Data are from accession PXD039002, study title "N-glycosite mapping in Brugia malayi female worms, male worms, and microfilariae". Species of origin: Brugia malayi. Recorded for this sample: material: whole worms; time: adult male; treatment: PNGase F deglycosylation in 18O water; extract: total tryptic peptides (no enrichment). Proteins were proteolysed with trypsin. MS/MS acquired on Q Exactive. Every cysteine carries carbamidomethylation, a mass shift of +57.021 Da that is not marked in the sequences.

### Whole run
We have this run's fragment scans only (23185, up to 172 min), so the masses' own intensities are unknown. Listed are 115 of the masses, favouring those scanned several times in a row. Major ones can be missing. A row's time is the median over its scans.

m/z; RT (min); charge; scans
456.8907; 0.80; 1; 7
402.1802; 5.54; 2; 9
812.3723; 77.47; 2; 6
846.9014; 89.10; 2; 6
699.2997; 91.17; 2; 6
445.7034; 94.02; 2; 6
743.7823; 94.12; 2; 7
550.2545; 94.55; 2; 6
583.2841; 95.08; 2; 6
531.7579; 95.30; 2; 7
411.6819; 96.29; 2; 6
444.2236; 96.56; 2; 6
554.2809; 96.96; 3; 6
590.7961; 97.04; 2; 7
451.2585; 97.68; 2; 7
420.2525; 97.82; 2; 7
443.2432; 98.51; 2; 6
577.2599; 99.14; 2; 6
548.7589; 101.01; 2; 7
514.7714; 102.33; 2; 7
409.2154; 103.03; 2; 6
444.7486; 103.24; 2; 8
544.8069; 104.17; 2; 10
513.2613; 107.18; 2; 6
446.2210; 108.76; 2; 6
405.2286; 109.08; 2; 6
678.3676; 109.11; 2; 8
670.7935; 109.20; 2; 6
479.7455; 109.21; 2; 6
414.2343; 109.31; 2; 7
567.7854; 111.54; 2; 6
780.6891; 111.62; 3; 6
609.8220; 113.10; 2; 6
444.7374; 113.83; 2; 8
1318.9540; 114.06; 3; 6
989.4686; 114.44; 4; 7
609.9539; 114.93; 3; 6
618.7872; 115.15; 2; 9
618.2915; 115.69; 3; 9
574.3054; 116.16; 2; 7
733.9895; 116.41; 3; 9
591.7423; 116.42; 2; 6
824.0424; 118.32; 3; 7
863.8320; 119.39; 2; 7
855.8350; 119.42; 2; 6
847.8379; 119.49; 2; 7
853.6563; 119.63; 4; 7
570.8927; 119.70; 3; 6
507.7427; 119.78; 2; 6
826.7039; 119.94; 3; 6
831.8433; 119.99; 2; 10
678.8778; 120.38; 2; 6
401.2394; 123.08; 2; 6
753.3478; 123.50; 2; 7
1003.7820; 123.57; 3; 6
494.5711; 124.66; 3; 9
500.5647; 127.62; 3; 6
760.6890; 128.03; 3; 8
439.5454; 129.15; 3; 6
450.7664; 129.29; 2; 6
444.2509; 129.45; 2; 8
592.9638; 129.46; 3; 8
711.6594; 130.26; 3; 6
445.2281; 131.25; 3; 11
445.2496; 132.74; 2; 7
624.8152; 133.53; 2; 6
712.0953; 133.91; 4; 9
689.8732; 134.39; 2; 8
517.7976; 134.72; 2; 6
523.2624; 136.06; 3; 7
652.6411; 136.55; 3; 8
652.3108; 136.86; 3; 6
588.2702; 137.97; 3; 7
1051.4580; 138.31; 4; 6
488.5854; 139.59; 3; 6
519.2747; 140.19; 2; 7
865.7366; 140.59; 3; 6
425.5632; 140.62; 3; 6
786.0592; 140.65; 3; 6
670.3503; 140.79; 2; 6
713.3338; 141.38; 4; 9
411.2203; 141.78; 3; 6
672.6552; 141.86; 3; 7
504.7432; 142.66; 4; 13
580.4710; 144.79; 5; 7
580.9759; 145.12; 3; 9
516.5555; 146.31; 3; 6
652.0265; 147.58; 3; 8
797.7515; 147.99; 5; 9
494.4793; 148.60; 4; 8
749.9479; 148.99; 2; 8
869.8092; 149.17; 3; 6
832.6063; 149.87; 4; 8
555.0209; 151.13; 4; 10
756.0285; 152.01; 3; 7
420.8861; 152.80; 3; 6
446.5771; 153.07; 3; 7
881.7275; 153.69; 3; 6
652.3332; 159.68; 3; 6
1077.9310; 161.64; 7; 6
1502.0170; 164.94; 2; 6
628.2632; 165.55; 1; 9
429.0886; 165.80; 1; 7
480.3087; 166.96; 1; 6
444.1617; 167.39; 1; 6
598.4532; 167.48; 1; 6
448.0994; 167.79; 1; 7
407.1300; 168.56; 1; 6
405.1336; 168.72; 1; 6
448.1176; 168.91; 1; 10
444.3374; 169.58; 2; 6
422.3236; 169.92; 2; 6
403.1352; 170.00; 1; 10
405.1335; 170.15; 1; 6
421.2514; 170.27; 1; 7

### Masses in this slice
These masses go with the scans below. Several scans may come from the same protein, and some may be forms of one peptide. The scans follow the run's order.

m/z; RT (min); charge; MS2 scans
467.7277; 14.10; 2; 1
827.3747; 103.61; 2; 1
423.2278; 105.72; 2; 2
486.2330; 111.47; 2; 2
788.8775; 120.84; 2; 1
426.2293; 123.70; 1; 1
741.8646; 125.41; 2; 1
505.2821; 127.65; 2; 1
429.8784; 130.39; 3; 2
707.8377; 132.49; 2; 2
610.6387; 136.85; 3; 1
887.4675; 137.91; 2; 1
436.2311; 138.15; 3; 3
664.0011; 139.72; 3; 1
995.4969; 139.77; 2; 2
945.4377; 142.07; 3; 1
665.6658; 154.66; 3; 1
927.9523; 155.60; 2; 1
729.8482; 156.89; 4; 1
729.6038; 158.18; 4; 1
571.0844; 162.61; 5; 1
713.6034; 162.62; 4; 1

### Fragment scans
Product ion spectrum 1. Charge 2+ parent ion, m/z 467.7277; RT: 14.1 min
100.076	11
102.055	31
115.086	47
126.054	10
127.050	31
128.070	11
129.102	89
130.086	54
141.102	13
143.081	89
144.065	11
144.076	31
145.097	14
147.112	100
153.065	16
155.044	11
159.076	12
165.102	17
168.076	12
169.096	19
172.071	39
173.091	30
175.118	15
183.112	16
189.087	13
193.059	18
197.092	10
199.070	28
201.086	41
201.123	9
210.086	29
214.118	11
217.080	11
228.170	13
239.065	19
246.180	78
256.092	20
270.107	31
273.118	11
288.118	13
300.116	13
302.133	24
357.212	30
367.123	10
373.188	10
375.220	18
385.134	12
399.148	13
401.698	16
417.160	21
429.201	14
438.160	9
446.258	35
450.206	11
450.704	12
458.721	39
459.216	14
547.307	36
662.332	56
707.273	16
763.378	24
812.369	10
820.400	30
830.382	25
Assigned peaks: 147.112 is y1; 129.102 is y1-H2O; 246.180 is y2; 662.332 is y6; 130.086 is y1-NH3; 201.086 is int AE; 458.721 is p-H2O 2+; 172.071 is b2; 547.307 is y5; 446.258 is y4; 102.055 is immonium E; 144.076 is a2; 270.107 is int DTA-H2O; 820.400 is y8; 173.091 is int TA; 357.212 is y3-H2O; 199.070 is int TD-H2O; 763.378 is y7; 302.133 is int TAE; 417.160 is int DTAE; 256.092 is b3-NH3; 375.220 is y3; 401.698 is y8-H2O 2+; 459.216 is p-NH3 2+; 145.097 is int TA-CO; 189.087 is int TD-CO; 288.118 is int DTA; 228.170 is y2-H2O; 159.076 is int GT; 155.044 is b2-NH3; 273.118 is b3; 217.080 is int TD; 373.188 is y7-H2O 2+
Assignment: NGTDTAEVK
Conf.: very high

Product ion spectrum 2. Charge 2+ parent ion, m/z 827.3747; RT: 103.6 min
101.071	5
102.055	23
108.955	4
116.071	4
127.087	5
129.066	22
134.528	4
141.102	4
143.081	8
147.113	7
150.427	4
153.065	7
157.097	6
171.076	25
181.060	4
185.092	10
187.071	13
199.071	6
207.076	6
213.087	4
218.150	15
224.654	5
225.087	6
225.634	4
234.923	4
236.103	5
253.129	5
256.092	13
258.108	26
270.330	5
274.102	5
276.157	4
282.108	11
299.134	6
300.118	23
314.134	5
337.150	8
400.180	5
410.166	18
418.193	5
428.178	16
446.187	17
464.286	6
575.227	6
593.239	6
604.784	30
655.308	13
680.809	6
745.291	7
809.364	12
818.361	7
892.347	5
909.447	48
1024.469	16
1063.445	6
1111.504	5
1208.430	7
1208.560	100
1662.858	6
Assigned peaks: 1208.560 is y11; 909.447 is y8; 604.784 is y11 2+; 258.108 is b3; 102.055 is immonium E; 300.118 is int PSD; 129.066 is b2; 446.187 is b5; 1024.469 is y9; 428.178 is b5-H2O; 218.150 is y2; 655.308 is y12 2+; 187.071 is int GE; 256.092 is int GES-H2O; 282.108 is int PSD-H2O; 185.092 is int PS; 818.361 is p-H2O 2+; 147.113 is y1; 464.286 is y4; 157.097 is int PS-CO; 593.239 is int PSCTF; 1111.504 is y10; 101.071 is a2; 274.102 is int GES; 418.193 is a5; 213.087 is int DP
Assignment: AGESTPSDPSCTFVAK
Conf.: very high

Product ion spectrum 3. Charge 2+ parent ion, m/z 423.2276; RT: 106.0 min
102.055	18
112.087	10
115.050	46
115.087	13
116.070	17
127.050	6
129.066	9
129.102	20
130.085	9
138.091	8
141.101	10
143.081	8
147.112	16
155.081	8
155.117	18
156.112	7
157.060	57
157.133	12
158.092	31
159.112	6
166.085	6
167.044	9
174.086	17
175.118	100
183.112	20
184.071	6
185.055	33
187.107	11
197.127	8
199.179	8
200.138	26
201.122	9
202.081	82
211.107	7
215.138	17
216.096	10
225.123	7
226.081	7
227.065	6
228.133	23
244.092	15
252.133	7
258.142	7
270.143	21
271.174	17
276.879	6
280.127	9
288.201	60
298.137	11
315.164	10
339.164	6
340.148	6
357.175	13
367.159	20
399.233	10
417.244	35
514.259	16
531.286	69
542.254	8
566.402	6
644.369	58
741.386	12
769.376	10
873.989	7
Assigned peaks: 175.118 is y1; 202.081 is b2; 531.286 is y4; 288.201 is y2; 644.369 is y5; 417.244 is y3; 185.055 is b2-NH3; 158.092 is y1-NH3; 200.138 is int NL-CO; 228.133 is int NL; 102.055 is immonium E; 174.086 is a2; 271.174 is y2-NH3; 514.259 is y4-NH3; 244.092 is int NE; 357.175 is int LNE; 741.386 is y6-NH3; 298.137 is b3-NH3; 399.233 is y3-H2O; 112.087 is immonium R-NH3; 315.164 is b3; 216.096 is int NE-CO; 226.081 is int NE-H2O; 339.164 is int LNE-H2O; 184.071 is b2-H2O
Assignment: SNLNEIR
Conf.: high

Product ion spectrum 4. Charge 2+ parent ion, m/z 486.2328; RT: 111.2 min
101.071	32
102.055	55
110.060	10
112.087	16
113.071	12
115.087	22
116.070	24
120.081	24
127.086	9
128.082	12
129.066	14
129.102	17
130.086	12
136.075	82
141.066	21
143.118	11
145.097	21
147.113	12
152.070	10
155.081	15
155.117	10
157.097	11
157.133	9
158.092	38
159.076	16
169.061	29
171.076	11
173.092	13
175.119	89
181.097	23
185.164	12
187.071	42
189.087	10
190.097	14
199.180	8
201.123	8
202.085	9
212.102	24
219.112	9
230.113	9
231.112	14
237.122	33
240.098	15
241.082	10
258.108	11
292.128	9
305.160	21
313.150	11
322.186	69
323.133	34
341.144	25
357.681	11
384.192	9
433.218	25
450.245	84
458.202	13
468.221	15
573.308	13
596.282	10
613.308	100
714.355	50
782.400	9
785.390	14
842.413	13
Assigned peaks: 613.308 is y4; 175.119 is y1; 450.245 is y3; 136.075 is immonium Y; 322.186 is y2; 102.055 is a1; 714.355 is y5; 187.071 is b2; 158.092 is y1-NH3; 101.071 is immonium Q; 169.061 is b2-H2O; 433.218 is y3-NH3; 341.144 is b4-H2O; 120.081 is immonium F; 145.097 is int AT-CO; 305.160 is y2-NH3; 112.087 is immonium R-NH3; 159.076 is a2; 155.081 is int AT-H2O; 240.098 is b3-H2O; 785.390 is y6; 129.066 is int GA; 842.413 is y7; 173.092 is int AT; 258.108 is b3; 357.681 is y5 2+; 596.282 is y4-NH3; 292.128 is int YQ; 230.113 is a3; 384.192 is y6-H2O 2+
Assignment: EGATYQFR
Conf.: very high

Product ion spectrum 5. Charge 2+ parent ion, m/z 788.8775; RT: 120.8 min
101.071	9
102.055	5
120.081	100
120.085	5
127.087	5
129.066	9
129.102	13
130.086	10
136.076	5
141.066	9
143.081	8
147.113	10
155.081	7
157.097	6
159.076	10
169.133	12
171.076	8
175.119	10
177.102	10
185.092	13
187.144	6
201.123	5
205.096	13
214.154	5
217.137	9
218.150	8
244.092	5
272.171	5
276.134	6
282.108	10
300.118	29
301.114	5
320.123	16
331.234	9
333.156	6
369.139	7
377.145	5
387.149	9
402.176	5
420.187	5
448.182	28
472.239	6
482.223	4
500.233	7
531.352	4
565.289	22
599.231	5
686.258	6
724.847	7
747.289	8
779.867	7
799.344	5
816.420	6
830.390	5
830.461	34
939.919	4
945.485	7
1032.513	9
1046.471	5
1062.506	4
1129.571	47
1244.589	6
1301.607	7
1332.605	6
Assigned peaks: 120.081 is immonium F; 1129.571 is y11; 830.461 is y8; 300.118 is int DPS; 448.182 is b5; 565.289 is y11 2+; 320.123 is int FGD; 205.096 is int GF; 129.102 is y1-H2O; 185.092 is int PS; 282.108 is int DPS-H2O; 130.086 is y1-NH3; 147.113 is y1; 177.102 is int GF-CO; 129.066 is b2; 101.071 is a2; 1032.513 is y10; 331.234 is y3; 387.149 is int SDPS; 747.289 is b8; 218.150 is y2; 500.233 is int PSDSI; 945.485 is y9; 779.867 is p-H2O 2+; 724.847 is y14 2+; 333.156 is b4; 276.134 is b3; 157.097 is int PS-CO; 1244.589 is y12; 377.145 is int GFGD; 201.123 is y2-NH3; 420.187 is a5; 599.231 is int PSDPSD; 531.352 is y5
Assignment: AGFGDPSDPSDSIIAK
Conf.: very high

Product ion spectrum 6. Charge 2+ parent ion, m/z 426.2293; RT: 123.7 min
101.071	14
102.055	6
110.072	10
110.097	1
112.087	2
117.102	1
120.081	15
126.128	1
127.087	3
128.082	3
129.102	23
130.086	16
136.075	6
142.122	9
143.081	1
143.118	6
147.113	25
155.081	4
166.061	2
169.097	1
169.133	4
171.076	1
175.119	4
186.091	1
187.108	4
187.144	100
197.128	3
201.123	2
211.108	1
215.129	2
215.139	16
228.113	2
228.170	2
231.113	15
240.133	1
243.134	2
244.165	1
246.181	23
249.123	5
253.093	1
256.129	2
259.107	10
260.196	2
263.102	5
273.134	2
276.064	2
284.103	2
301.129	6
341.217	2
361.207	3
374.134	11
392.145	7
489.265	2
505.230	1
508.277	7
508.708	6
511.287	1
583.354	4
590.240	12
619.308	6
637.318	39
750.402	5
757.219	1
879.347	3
Assigned peaks: 187.144 is a2; 637.318 is y5; 147.113 is y1; 246.181 is y2; 129.102 is y1-H2O; 130.086 is y1-NH3; 215.139 is b2; 120.081 is immonium F; 374.134 is int EFD-H2O; 392.145 is int EFD; 508.277 is y4; 619.308 is y5-H2O; 102.055 is immonium E; 750.402 is y6; 263.102 is int FD; 361.207 is y3; 197.128 is b2-H2O; 243.134 is int IE; 228.170 is y2-H2O; 505.230 is int IEFD
Assignment: TIEFDVK
Conf.: very high

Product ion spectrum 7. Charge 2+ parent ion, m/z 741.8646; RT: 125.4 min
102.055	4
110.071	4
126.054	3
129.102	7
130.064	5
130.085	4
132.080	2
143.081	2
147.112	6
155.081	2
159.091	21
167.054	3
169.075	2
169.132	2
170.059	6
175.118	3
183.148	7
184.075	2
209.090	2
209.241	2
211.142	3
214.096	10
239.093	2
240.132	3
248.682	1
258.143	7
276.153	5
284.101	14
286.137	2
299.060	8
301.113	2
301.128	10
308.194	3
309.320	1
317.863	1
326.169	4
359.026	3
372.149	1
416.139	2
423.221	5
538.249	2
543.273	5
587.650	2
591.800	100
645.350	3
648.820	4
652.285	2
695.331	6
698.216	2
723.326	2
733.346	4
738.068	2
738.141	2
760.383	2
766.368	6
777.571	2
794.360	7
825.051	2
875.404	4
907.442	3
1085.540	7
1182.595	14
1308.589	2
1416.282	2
Assigned peaks: 591.800 is y12 2+; 159.091 is immonium W; 1182.595 is y12; 284.101 is b2-NH3; 301.128 is b2; 129.102 is y1-H2O; 183.148 is int PL-CO; 1085.540 is y11; 258.143 is y2-H2O; 147.112 is y1; 276.153 is y2; 543.273 is y11 2+; 423.221 is int PPLD; 102.055 is immonium E; 875.404 is y9; 326.169 is int PLD; 130.085 is y1-NH3; 648.820 is y13 2+; 733.346 is p-NH3 2+; 308.194 is int PPL; 645.350 is y7; 211.142 is int PL; 538.249 is int PPLDD; 301.113 is int DGGA; 760.383 is y8; 143.081 is int AA
Assignment: WNPPLDDGGAAIEK
Conf.: very high

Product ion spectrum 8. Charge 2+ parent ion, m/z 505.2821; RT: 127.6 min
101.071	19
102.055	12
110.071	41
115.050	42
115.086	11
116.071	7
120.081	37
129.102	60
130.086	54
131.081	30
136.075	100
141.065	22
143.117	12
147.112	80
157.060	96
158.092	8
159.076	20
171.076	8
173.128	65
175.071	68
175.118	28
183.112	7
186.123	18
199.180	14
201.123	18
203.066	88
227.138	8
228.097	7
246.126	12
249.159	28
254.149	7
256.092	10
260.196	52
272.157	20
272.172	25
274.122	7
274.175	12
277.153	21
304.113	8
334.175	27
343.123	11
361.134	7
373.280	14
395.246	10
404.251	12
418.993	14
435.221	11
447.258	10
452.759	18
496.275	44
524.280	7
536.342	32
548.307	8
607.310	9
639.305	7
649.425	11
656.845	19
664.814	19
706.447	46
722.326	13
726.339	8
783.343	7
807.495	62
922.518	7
Assigned peaks: 136.075 is immonium Y; 203.066 is b2; 147.112 is y1; 175.071 is a2; 807.495 is y7; 129.102 is y1-H2O; 130.086 is y1-NH3; 260.196 is y2; 706.447 is y6; 496.275 is p-H2O 2+; 536.342 is y4; 131.081 is int TG-CO; 249.159 is int IY-CO; 334.175 is int GIY; 141.065 is int TG-H2O; 277.153 is int IY; 159.076 is int TG; 272.157 is int TGI; 452.759 is y8-H2O 2+; 373.280 is y3; 404.251 is y7 2+; 343.123 is b4-H2O; 435.221 is int TGIY; 649.425 is y5; 395.246 is y7-H2O 2+; 447.258 is int GIYI; 304.113 is b3; 922.518 is y8; 361.134 is b4; 254.149 is int TGI-H2O
Assignment: SDTGIYIIK
Conf.: very high

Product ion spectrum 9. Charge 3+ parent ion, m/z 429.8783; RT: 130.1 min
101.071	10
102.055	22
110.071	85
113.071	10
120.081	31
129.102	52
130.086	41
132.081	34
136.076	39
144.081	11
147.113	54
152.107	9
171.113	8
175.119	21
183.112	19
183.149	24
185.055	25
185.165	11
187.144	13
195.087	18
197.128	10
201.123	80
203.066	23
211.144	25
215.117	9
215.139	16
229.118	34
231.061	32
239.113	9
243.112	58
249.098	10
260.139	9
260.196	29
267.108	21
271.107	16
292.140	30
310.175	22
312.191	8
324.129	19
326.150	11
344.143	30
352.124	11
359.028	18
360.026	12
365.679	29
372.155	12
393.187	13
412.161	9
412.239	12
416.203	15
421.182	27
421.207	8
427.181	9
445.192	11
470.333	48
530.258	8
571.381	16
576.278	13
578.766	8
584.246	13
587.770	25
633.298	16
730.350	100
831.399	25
Assigned peaks: 730.350 is y6; 110.071 is immonium H; 201.123 is a2; 147.113 is y1; 129.102 is y1-H2O; 130.086 is y1-NH3; 136.076 is immonium Y; 229.118 is b2; 231.061 is int DD; 344.143 is b3; 292.140 is int PGH; 365.679 is y6 2+; 421.182 is int PGHE; 587.770 is y10 2+; 831.399 is y7; 203.066 is int DD-CO; 310.175 is y2; 102.055 is immonium E; 267.108 is int HE; 324.129 is int GHE; 195.087 is int GH; 215.139 is int LT; 633.298 is y5; 416.203 is y7 2+; 584.246 is int PGHEY; 187.144 is int LT-CO; 393.187 is int TPGH; 576.278 is y4; 445.192 is int DDLT; 249.098 is int HE-H2O; 197.128 is int LT-H2O; 239.113 is int HE-CO; 530.258 is y9 2+; 578.766 is y10-H2O 2+; 312.191 is int LTP; 421.207 is y3-H2O
Assignment: IDDLTPGHEYK
Conf.: very high

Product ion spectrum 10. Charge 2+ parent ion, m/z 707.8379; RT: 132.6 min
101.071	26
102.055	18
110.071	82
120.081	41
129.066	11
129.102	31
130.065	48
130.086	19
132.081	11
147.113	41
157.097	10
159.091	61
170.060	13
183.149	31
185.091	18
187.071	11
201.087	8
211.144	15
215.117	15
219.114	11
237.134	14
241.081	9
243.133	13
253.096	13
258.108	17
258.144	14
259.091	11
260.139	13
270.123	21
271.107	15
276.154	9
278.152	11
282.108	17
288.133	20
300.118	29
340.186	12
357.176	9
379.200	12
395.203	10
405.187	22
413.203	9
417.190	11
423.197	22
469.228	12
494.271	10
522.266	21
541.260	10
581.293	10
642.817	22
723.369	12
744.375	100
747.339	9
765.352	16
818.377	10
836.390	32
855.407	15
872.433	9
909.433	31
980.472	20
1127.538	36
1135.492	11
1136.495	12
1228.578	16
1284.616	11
Assigned peaks: 159.091 is immonium W; 120.081 is immonium F; 147.113 is y1; 1127.538 is y11; 129.102 is y1-H2O; 909.433 is y9; 270.123 is b2-H2O; 288.133 is b2; 980.472 is y10; 130.086 is y1-NH3; 102.055 is immonium E; 258.108 is int AGE; 1228.578 is y12; 260.139 is a2; 379.200 is y3; 723.369 is y7; 278.152 is y2; 417.190 is b3-H2O; 581.293 is y5
Assignment: WTFAGEAATTTMK
Conf.: very high

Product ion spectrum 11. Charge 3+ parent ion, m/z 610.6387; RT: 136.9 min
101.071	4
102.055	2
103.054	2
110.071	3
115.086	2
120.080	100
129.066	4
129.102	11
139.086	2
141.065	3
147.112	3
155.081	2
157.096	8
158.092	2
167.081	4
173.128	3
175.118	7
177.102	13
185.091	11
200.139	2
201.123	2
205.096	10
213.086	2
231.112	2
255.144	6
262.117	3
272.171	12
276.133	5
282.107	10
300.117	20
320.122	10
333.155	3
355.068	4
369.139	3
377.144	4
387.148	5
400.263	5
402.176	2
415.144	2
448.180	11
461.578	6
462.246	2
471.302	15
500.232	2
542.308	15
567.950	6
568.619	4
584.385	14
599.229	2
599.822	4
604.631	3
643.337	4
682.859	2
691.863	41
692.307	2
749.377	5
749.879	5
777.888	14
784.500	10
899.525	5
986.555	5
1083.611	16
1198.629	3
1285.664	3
Against scan 5, the neutral mass is about 253.15 Da heavier. The peaks in common include that scan's b2, b3, b4 and b5. Shifted by that mass: that scan's y1 to 400.263 (y3 here), y2 to 471.302 (y4 here), y3 to 584.385 (y5 here), y5 to 784.500 (y7 here), y8 to 1083.611 (y10 here).
Assigned peaks: 120.080 is immonium F; 691.863 is y13 2+; 300.117 is int DPS; 1083.611 is y10; 542.308 is y10 2+; 471.302 is y4; 777.888 is y15 2+; 584.385 is y5; 177.102 is int GF-CO; 272.171 is y2; 185.091 is int PS; 448.180 is b5; 205.096 is int GF; 320.122 is int FGD; 282.107 is int DPS-H2O; 784.500 is y7; 157.096 is int PS-CO; 175.118 is y1; 255.144 is y2-NH3; 567.950 is y16 3+; 387.148 is int SDPS; 276.133 is b3; 986.555 is y9; 899.525 is y8; 749.377 is y14 2+; 749.879 is y14 2+ iso1; 400.263 is y3; 167.081 is int PS-H2O; 101.071 is a2; 377.144 is int GFGD; 599.822 is y11 2+; 129.066 is b2; 643.337 is y12 2+; 262.117 is int GFG; 333.155 is b4; 173.128 is int SI-CO; 1285.664 is y12; 1198.629 is y11; 604.631 is p-H2O 3+; 213.086 is int DP; 682.859 is y13-H2O 2+; 599.229 is int PSDPSD; 201.123 is int SI; 200.139 is int AK; 158.092 is y1-NH3; 500.232 is int PSDSI; 415.144 is int DPSD
Assignment: AGFGDPSDPSDSIIAKPR
Conf.: very high

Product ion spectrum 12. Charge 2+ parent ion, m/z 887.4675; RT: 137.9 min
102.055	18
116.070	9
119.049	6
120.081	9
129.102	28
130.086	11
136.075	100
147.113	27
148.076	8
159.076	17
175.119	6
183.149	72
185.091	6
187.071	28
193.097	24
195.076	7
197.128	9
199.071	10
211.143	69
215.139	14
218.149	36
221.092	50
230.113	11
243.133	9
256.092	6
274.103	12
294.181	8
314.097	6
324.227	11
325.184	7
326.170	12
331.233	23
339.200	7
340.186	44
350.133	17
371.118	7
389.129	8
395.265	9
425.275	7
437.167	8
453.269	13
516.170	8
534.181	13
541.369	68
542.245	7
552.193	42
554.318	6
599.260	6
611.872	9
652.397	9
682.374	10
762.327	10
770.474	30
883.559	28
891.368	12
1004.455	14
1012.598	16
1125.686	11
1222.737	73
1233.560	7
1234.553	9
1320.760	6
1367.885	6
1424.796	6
Assigned peaks: 136.075 is immonium Y; 1222.737 is y11; 183.149 is int PL-CO; 211.143 is int PL; 541.369 is y5; 221.092 is b2; 340.186 is int PLE; 552.193 is b5; 218.149 is y2; 770.474 is y7; 187.071 is int GE; 129.102 is y1-H2O; 883.559 is y8; 147.113 is y1; 193.097 is a2; 331.233 is y3; 102.055 is immonium E; 159.076 is int GE-CO; 350.133 is b3; 1012.598 is y9; 1004.455 is b9; 215.139 is int IT; 534.181 is b5-H2O; 453.269 is int PLEI; 274.103 is int GES; 326.170 is int DPL; 891.368 is b8; 324.227 is int PII; 130.086 is y1-NH3; 1125.686 is y10; 230.113 is int TQ; 682.374 is int PLEITQ; 762.327 is b7; 197.128 is int IT-H2O; 652.397 is y6-NH3; 395.265 is int PIIA; 243.133 is int LE; 1234.553 is b11 iso1; 611.872 is y11 2+; 389.129 is int GESD; 437.167 is b4; 1233.560 is b11; 339.200 is int QPI; 256.092 is int GES-H2O; 1424.796 is y13; 554.318 is int PLEIT
Assignment: YGESDPLEITQPIIAK
Conf.: very high

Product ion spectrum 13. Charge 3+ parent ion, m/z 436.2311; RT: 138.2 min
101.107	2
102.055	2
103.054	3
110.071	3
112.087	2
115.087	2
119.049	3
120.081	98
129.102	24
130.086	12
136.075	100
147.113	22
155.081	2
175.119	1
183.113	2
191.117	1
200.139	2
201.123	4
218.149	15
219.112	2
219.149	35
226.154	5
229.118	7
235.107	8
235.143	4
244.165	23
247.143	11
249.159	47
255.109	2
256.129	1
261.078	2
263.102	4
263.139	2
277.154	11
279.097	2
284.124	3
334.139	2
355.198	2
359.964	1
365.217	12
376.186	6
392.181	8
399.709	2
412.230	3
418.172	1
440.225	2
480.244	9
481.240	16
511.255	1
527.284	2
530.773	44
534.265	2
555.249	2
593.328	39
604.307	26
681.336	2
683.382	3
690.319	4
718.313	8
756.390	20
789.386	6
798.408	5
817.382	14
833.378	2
Assigned peaks: 136.075 is immonium Y; 120.081 is immonium F; 530.773 is y9 2+; 219.149 is a2; 604.307 is y10 2+; 129.102 is y1-H2O; 244.165 is y2; 147.113 is y1; 481.240 is y8 2+; 130.086 is y1-NH3; 247.143 is b2; 798.408 is y7; 226.154 is y2-H2O; 235.143 is int VY-CO; 284.124 is int PGE; 683.382 is y6; 534.265 is int VYDR; 155.081 is int PG; 527.284 is y5; 101.107 is immonium K; 440.225 is int RPGE; 112.087 is immonium R-NH3; 355.198 is y3-H2O; 399.709 is y7 2+; 102.055 is immonium E; 279.097 is int YD; 263.139 is int VY
Assignment: VFVYDRPGEPK
Conf.: very high
Likely interfering peptide: LYLDFAK, charge 2, m/z 435.24; its peaks: 218.149 is y2; 277.154 is b2; 365.217 is y3; 480.244 is y4; 593.328 is y5; 756.390 is y6

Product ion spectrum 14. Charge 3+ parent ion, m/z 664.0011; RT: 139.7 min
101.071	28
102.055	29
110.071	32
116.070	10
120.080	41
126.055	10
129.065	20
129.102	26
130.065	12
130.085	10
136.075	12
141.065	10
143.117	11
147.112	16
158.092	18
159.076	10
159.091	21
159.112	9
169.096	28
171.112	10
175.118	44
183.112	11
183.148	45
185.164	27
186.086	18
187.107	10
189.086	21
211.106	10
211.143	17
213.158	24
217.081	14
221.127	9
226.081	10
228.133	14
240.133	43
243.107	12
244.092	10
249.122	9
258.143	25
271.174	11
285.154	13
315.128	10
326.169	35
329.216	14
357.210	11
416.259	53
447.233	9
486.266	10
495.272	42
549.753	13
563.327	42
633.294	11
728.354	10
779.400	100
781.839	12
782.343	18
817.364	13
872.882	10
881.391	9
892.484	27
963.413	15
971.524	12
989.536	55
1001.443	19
Assigned peaks: 779.400 is y7; 989.536 is y9; 416.259 is y4; 183.148 is int PL-CO; 175.118 is y1; 240.133 is b3-H2O; 495.272 is y9 2+; 563.327 is y5; 120.080 is immonium F; 326.169 is int DPL; 102.055 is immonium E; 101.071 is int GA-CO; 169.096 is b2-H2O; 892.484 is y8; 258.143 is b3; 189.086 is int DT-CO; 129.065 is int GA; 1001.443 is b11; 158.092 is y1-NH3; 186.086 is int NA; 211.143 is int PL; 217.081 is int DT; 329.216 is a4; 285.154 is int AVN; 971.524 is y9-H2O; 357.210 is b4; 271.174 is y2-NH3; 143.117 is int AV-CO; 187.107 is b2; 728.354 is b8; 315.128 is int NAE; 171.112 is int AV; 159.076 is int SA; 486.266 is y9-H2O 2+; 141.065 is int SA-H2O; 159.112 is a2; 221.127 is int TF-CO; 249.122 is int TF
Assignment: VSAVNAEGASDPLDTFGAIR
Conf.: very high

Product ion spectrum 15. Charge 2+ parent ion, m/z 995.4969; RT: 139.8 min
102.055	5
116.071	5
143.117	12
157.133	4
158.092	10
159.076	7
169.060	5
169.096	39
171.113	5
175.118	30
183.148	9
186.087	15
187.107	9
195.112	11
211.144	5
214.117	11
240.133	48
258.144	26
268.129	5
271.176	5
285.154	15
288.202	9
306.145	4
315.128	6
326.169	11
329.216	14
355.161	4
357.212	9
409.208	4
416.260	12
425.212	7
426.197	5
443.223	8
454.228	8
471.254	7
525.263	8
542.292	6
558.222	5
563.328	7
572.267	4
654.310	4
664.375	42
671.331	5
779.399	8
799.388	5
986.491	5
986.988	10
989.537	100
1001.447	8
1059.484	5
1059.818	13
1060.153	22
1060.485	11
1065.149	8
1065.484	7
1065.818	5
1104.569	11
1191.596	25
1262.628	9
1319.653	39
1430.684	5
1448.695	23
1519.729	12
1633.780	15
Same neutral mass as scan 14, in a different charge state and at about the same time. The peaks in common include scan 14's b3, b4, b11, y1, y4, y5, y7 and y9.
Assigned peaks: 989.537 is y9; 240.133 is b3-H2O; 664.375 is y6; 169.096 is b2-H2O; 1319.653 is y13; 175.118 is y1; 258.144 is b3; 1191.596 is y11; 1448.695 is y14; 285.154 is int AVN; 186.087 is int NA; 1633.780 is y16; 329.216 is a4; 143.117 is int AV-CO; 416.260 is y4; 1519.729 is y15; 326.169 is int DPL; 214.117 is int VN; 1104.569 is y10; 986.988 is p-NH3 2+; 158.092 is y1-NH3; 187.107 is b2; 1262.628 is y12; 357.212 is b4; 183.148 is int PL-CO; 288.202 is y2; 779.399 is y7; 1001.447 is b11; 525.263 is b6-NH3; 454.228 is b5-NH3; 563.328 is y5; 471.254 is b5; 159.076 is int SA; 315.128 is int NAE; 542.292 is b6; 799.388 is b9; 102.055 is immonium E; 671.331 is b7; 271.176 is y2-NH3; 211.144 is int PL; 171.113 is int AV; 986.491 is p-H2O 2+; 1430.684 is y14-H2O; 306.145 is int TFG; 654.310 is b7-NH3
Assignment: VSAVNAEGASDPLDTFGAIR
Conf.: very high

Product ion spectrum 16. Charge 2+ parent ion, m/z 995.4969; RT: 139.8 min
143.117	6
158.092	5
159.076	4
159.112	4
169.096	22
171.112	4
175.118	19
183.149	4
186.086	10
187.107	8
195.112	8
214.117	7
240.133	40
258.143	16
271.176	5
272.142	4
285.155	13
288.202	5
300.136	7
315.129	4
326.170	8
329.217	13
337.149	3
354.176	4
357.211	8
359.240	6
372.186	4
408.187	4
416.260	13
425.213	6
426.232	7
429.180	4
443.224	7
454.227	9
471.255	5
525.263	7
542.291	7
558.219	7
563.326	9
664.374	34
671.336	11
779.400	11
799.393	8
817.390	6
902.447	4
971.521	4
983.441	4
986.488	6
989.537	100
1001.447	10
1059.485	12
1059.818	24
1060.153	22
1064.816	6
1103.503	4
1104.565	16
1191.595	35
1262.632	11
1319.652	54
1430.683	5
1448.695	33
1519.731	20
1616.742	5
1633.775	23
Same precursor as scan 15 and at about the same time. Recurring here: that scan's y9, y10, y11, y12, y13, y14, y15 and y16.
Assigned peaks: 989.537 is y9; 1319.652 is y13; 240.133 is b3-H2O; 1191.595 is y11; 664.374 is y6; 1448.695 is y14; 1633.775 is y16; 169.096 is b2-H2O; 1519.731 is y15; 175.118 is y1; 258.143 is b3; 1104.565 is y10; 285.155 is int AVN; 329.217 is a4; 416.260 is y4; 779.400 is y7; 671.336 is b7; 1262.632 is y12; 186.086 is int NA; 1001.447 is b11; 454.227 is b5-NH3; 563.326 is y5; 357.211 is b4; 326.170 is int DPL; 799.393 is b9; 187.107 is b2; 525.263 is b6-NH3; 542.291 is b6; 214.117 is int VN; 143.117 is int AV-CO; 817.390 is y16 2+; 986.488 is p-H2O 2+; 359.240 is y3; 158.092 is y1-NH3; 1616.742 is y16-NH3; 1430.683 is y14-H2O; 271.176 is y2-NH3; 471.255 is b5; 288.202 is y2; 983.441 is b11-H2O; 315.129 is int NAE; 902.447 is y18 2+; 159.112 is a2; 372.186 is int SAVN; 971.521 is y9-H2O; 171.112 is int AV; 159.076 is int SA
Assignment: VSAVNAEGASDPLDTFGAIR
Conf.: very high

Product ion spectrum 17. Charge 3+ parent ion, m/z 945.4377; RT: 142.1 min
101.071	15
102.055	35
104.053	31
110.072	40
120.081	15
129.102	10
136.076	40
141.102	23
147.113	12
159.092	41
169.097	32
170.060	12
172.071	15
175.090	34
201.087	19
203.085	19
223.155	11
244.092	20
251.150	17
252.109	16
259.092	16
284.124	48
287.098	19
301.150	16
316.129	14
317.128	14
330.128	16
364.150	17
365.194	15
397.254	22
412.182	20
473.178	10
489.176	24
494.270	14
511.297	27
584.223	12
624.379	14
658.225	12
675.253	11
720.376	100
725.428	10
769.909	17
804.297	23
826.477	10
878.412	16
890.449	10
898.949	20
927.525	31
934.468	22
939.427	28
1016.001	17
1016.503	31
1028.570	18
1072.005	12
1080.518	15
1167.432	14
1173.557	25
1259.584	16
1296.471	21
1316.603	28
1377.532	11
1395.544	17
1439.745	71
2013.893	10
Assigned peaks: 720.376 is y13 2+; 1439.745 is y13; 284.124 is int PAD; 159.092 is immonium W; 110.072 is immonium H; 136.076 is immonium Y; 102.055 is immonium E; 175.090 is a2; 169.097 is int PA; 927.525 is y8; 104.053 is immonium M; 1016.503 is y18 2+ iso1; 1316.603 is y23 2+; 939.427 is p-H2O 3+; 511.297 is y4; 1173.557 is y20 2+; 489.176 is b5; 141.102 is int PA-CO; 804.297 is b7; 934.468 is y17 2+; 397.254 is y3; 1296.471 is b11; 244.092 is int DQ; 898.949 is y16 2+; 412.182 is int PADQ; 287.098 is int NGD; 201.087 is int AE; 203.085 is b2; 1028.570 is y9; 1395.544 is b12; 251.150 is int HL; 769.909 is y14 2+; 1016.001 is y18 2+; 364.150 is int EYA; 259.092 is int EE; 1259.584 is y22 2+; 252.109 is int NH; 330.128 is int AEE; 101.071 is immonium Q; 172.071 is int NG; 365.194 is int INH; 1080.518 is y19 2+; 317.128 is b3; 494.270 is y4-NH3; 316.129 is int WE; 624.379 is y5; 1167.432 is b10; 1072.005 is y19-NH3 2+; 658.225 is b6-NH3; 147.113 is y1; 675.253 is b6; 223.155 is int HL-CO; 1377.532 is b12-H2O; 890.449 is y16-NH3 2+; 129.102 is y1-H2O; 826.477 is y7; 473.178 is int NGDW; 725.428 is y6
Assignment: MANGDWEYAEEVPADQTTTTINHLK
Conf.: very high

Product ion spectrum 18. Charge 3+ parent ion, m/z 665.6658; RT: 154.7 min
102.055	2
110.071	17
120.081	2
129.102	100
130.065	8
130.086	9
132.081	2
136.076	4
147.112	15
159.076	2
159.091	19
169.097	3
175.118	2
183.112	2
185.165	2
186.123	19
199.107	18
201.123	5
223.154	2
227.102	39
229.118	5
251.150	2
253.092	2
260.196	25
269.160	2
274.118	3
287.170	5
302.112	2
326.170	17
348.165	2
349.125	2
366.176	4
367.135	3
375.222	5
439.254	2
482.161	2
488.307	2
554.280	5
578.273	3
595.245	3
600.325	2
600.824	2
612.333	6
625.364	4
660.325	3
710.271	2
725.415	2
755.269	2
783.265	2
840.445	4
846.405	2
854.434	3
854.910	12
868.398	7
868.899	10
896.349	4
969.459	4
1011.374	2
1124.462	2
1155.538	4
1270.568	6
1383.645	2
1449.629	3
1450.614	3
Assigned peaks: 129.102 is y1-H2O; 260.196 is y2; 159.091 is immonium W; 110.071 is immonium H; 326.170 is int PEV; 147.112 is y1; 854.910 is y14 2+; 868.899 is b15 2+ iso1; 130.086 is y1-NH3; 868.398 is b15 2+; 612.333 is b6; 1270.568 is y10; 287.170 is b3; 554.280 is int PEVID; 375.222 is y3; 625.364 is y5; 840.445 is b8; 969.459 is y8; 366.176 is int DHI; 1155.538 is y9; 367.135 is int NDH; 578.273 is y9 2+; 854.434 is y7; 269.160 is b3-H2O; 159.076 is b2; 102.055 is immonium E; 488.307 is y4; 482.161 is int DNDH; 725.415 is b7; 1383.645 is y11; 439.254 is int PEVI
Assignment: TGKPEVIDWDNDHIDLK
Conf.: very high

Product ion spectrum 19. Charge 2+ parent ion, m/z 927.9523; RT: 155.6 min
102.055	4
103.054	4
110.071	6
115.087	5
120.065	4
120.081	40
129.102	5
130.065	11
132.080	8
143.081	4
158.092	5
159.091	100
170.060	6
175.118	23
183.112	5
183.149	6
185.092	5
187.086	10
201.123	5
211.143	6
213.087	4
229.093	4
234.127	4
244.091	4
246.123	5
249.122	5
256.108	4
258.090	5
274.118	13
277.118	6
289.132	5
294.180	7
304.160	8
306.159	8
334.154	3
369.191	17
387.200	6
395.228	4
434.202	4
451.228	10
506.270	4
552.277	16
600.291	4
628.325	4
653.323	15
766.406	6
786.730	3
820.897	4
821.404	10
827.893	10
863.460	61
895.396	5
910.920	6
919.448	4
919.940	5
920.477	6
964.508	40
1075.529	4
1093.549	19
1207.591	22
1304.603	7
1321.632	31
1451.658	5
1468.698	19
Assigned peaks: 159.091 is immonium W; 863.460 is y7; 120.081 is immonium F; 964.508 is y8; 1321.632 is y11; 175.118 is y1; 1207.591 is y10; 1468.698 is y12; 1093.549 is y9; 369.191 is b3-H2O; 552.277 is y4; 653.323 is y5; 274.118 is int SW; 827.893 is y13 2+; 451.228 is y3; 304.160 is y2; 306.159 is int WF-CO; 1304.603 is y11-NH3; 277.118 is int FE; 387.200 is b3; 766.406 is y6; 183.149 is int PL-CO; 211.143 is int PL; 158.092 is y1-NH3; 183.112 is b2-H2O; 246.123 is int SW-CO; 249.122 is int TF; 201.123 is b2; 244.091 is int NE; 434.202 is y3-NH3; 229.093 is int NN; 1075.529 is y9-H2O; 102.055 is immonium E; 256.108 is int SW-H2O; 334.154 is int WF
Assignment: ISWFNNETPLTTFER
Conf.: very high

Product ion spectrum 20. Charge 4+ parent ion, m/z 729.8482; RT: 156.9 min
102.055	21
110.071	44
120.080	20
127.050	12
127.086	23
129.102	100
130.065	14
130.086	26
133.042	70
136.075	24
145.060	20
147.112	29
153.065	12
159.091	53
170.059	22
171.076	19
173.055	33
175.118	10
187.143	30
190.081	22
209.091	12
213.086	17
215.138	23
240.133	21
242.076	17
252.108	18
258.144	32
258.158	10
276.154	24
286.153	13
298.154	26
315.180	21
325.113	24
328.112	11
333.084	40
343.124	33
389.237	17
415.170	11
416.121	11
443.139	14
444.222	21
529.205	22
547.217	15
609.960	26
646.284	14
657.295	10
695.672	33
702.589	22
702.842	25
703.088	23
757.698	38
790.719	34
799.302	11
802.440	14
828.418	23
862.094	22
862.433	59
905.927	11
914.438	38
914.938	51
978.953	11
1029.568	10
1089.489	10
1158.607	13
Assigned peaks: 129.102 is y1-H2O; 133.042 is immonium C(cam); 862.433 is y22 3+ iso1; 159.091 is immonium W; 914.938 is y16 2+ iso1; 110.071 is immonium H; 333.084 is b3; 757.698 is y19 3+; 914.438 is y16 2+; 790.719 is y20 3+; 695.672 is y18 3+; 173.055 is b2; 258.144 is y2-H2O; 187.143 is int TL-CO; 147.112 is y1; 609.960 is y16 3+; 130.086 is y1-NH3; 276.154 is y2; 136.075 is immonium Y; 215.138 is int TL; 828.418 is y21 3+; 529.205 is b5-H2O; 862.094 is y22 3+; 102.055 is immonium E; 315.180 is int WK; 444.222 is int WKE; 145.060 is a2; 252.108 is int NH; 389.237 is y3; 213.086 is int PD; 547.217 is b5; 802.440 is y6; 443.139 is int PDDD; 646.284 is b6; 1158.607 is y9; 286.153 is int VW; 905.927 is y16-NH3 2+; 416.121 is b4-H2O; 978.953 is y17 2+; 415.170 is int NHY; 328.112 is int PDD; 1029.568 is y8; 258.158 is int VW-CO; 1089.489 is b9
Assignment: N[+0.9840]GCTLVWKEPDDDGGIEINHYIIEK
Conf.: very high

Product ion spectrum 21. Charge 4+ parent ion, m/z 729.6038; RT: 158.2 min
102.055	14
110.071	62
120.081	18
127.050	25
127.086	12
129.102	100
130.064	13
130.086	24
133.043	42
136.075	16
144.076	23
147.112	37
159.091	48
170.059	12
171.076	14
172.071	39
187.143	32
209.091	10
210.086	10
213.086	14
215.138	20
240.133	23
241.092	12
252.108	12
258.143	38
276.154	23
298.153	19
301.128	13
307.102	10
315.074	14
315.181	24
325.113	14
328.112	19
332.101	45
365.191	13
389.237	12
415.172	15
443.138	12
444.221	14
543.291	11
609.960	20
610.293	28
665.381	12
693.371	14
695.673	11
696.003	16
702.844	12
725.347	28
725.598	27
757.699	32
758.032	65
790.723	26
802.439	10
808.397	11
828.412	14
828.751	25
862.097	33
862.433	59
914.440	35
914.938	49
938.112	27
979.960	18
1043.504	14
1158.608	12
Relative to scan 20, the neutral mass is about 0.98 Da lighter. Recurring here: that scan's y9, y16 2+, y16 3+, y18 3+, y19 3+, y20 3+, y21 3+ and y22 3+. Moved by the same mass: scan 20's b2 to 172.071, b3 to 332.101.
Assigned peaks: 129.102 is y1-H2O; 758.032 is y19 3+ iso1; 110.071 is immonium H; 862.433 is y22 3+ iso1; 914.938 is y16 2+ iso1; 159.091 is immonium W; 332.101 is b3; 133.043 is immonium C(cam); 172.071 is b2; 258.143 is y2-H2O; 147.112 is y1; 914.440 is y16 2+; 862.097 is y22 3+; 757.699 is y19 3+; 187.143 is int TL-CO; 725.347 is p-NH3 4+; 610.293 is y16 3+ iso1; 725.598 is p-NH3 4+ iso1; 790.723 is y20 3+; 828.751 is y21 3+ iso1; 315.181 is int WK; 130.086 is y1-NH3; 276.154 is y2; 144.076 is a2; 215.138 is int TL; 609.960 is y16 3+; 328.112 is int PDD; 136.075 is immonium Y; 696.003 is y18 3+ iso1; 415.172 is int NHY; 102.055 is immonium E; 828.412 is y21 3+; 315.074 is b3-NH3; 213.086 is int PD; 444.221 is int WKE; 693.371 is y12 2+; 365.191 is int INH; 301.128 is int HY; 443.138 is int PDDD; 389.237 is y3; 665.381 is y5; 252.108 is int NH; 1158.608 is y9; 543.291 is int VWKE; 695.673 is y18 3+; 808.397 is y14 2+; 802.439 is y6
Assignment: NGCTLVWKEPDDDGGIEINHYIIEK
Conf.: very high

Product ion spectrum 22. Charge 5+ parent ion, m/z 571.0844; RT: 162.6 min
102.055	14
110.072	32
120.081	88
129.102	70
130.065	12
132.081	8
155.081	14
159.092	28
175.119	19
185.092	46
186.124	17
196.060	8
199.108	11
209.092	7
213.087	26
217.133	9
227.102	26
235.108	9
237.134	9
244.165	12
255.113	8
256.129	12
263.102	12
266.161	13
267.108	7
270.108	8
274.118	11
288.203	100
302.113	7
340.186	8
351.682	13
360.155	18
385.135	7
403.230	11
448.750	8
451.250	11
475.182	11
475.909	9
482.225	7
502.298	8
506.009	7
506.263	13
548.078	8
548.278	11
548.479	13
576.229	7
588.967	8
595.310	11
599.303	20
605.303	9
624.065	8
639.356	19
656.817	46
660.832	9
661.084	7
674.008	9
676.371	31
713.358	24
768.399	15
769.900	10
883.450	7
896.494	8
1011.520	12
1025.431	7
Assigned peaks: 288.203 is y2; 120.081 is immonium F; 185.092 is a2; 656.817 is y10 2+; 110.072 is immonium H; 159.092 is immonium W; 213.087 is b2; 227.102 is int PE; 713.358 is y11 2+; 599.303 is y9 2+; 639.356 is y5; 175.119 is y1; 360.155 is b3; 186.124 is int GK; 768.399 is y6; 155.081 is int PG; 102.055 is immonium E; 548.479 is y24 5+ iso2; 506.263 is y8 2+; 1011.520 is y8; 256.129 is int PGT; 263.102 is int FD; 595.310 is int PGTPEI; 475.182 is b4; 274.118 is int DW-CO; 403.230 is y3; 548.278 is y24 5+ iso1; 199.108 is int TP; 769.900 is y12 2+; 674.008 is y17 3+; 475.909 is y11 3+; 235.108 is int FD-CO; 237.134 is int HV; 502.298 is y4; 588.967 is y14 3+; 896.494 is y7; 448.750 is y7 2+; 548.078 is y24 5+; 340.186 is int PEI; 576.229 is b5; 482.225 is int PGTPE; 267.108 is int EH; 302.113 is int DW; 209.092 is int PE-H2O
Assignment: DPFDTAGKPGTPEIIDWDKEHVDLR
Conf.: very high

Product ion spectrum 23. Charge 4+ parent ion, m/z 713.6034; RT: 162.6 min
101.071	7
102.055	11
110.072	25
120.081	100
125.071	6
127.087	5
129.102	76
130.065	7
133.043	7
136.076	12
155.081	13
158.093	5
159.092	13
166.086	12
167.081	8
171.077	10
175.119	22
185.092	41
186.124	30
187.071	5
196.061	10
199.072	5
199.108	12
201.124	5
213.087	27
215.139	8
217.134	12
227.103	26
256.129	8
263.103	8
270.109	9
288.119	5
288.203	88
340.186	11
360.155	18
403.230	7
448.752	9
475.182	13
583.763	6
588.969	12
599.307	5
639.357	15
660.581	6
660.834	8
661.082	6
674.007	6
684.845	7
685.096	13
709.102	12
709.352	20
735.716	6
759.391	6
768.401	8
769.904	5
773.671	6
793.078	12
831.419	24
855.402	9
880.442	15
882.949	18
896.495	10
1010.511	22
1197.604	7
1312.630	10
The same neutral mass as scan 22, in a different charge state and at about the same time. The peaks in common include scan 22's y5, y6, y7, y7 2+, y9 2+, y12 2+, y14 3+ and y17 3+.
Assigned peaks: 120.081 is immonium F; 288.203 is y2; 185.092 is a2; 186.124 is int GK; 213.087 is b2; 227.103 is int PE; 110.072 is immonium H; 831.419 is y22 3+; 175.119 is y1; 1010.511 is y17 2+; 709.352 is p-NH3 4+; 882.949 is y14 2+; 360.155 is b3; 639.357 is y5; 880.442 is y23 3+; 159.092 is immonium W; 155.081 is int PG; 475.182 is b4; 685.096 is y24 4+ iso1; 793.078 is y21 3+; 199.108 is int TP; 709.102 is p-H2O 4+; 588.969 is y14 3+; 102.055 is immonium E; 340.186 is int PEI; 1312.630 is y10; 896.495 is y7; 270.109 is int DTA-H2O; 448.752 is y7 2+; 855.402 is b23 3+; 768.401 is y6; 660.834 is y23 4+ iso1; 256.129 is int PGT; 263.103 is int FD; 403.230 is y3; 684.845 is y24 4+; 1197.604 is y9; 759.391 is y20 3+; 674.007 is y17 3+; 661.082 is y23 4+ iso2; 735.716 is y19 3+; 660.581 is y23 4+; 769.904 is y12 2+; 288.119 is int DTA; 599.307 is y9 2+; 127.087 is int PG-CO; 158.093 is y1-NH3
Assignment: DPFDTAGKPGTPEIIDWDKEHVDLR
Conf.: very high

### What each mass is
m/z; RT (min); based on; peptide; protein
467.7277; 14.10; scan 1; NGTDTAEVK; bma-unc-22
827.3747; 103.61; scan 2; AGESTPSDPSCTFVAK; bma-unc-22
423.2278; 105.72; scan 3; SNLNEIR; bma-unc-22
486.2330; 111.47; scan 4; EGATYQFR; bma-unc-22
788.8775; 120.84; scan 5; AGFGDPSDPSDSIIAK; bma-unc-22
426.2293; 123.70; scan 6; TIEFDVK; bma-unc-22
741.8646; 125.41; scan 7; WNPPLDDGGAAIEK; bma-unc-22
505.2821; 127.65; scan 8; SDTGIYIIK; bma-unc-22
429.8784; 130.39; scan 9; IDDLTPGHEYK; bma-unc-22
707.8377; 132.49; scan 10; WTFAGEAATTTMK; bma-unc-22
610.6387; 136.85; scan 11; AGFGDPSDPSDSIIAKPR; bma-unc-22
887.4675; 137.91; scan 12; YGESDPLEITQPIIAK; bma-unc-22
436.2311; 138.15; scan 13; VFVYDRPGEPK; bma-unc-22
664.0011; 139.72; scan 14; VSAVNAEGASDPLDTFGAIR; bma-unc-22
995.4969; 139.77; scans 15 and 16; VSAVNAEGASDPLDTFGAIR; bma-unc-22
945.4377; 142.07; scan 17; MANGDWEYAEEVPADQTTTTINHLK; bma-unc-22
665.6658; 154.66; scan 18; TGKPEVIDWDNDHIDLK; bma-unc-22
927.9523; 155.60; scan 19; ISWFNNETPLTTFER; bma-unc-22
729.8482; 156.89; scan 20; N[+0.9840]GCTLVWKEPDDDGGIEINHYIIEK; bma-unc-22
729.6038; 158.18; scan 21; NGCTLVWKEPDDDGGIEINHYIIEK; bma-unc-22
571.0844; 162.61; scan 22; DPFDTAGKPGTPEIIDWDKEHVDLR; bma-unc-22
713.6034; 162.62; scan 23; DPFDTAGKPGTPEIIDWDKEHVDLR; bma-unc-22

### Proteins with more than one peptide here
- Scans 1, 2, 3, 4, 5, 6, 7, 8, 9, 10, 11, 12, 13, 14, 15, 16, 17, 18, 19, 20, 21, 22 and 23: 19 peptides of non-specific serine/threonine protein kinase (bma-unc-22, A0A0K0JSP5). These scans cover residues 2744-2763, 2774-2790, 2851-2868, 2938-2946, 2951-2970, 2981-3005, 3013-3036, 3045-3099, 3106-3138, 3145-3160, 3171-3177, 3183-3189 and 3198-3212 of its 6796 residues.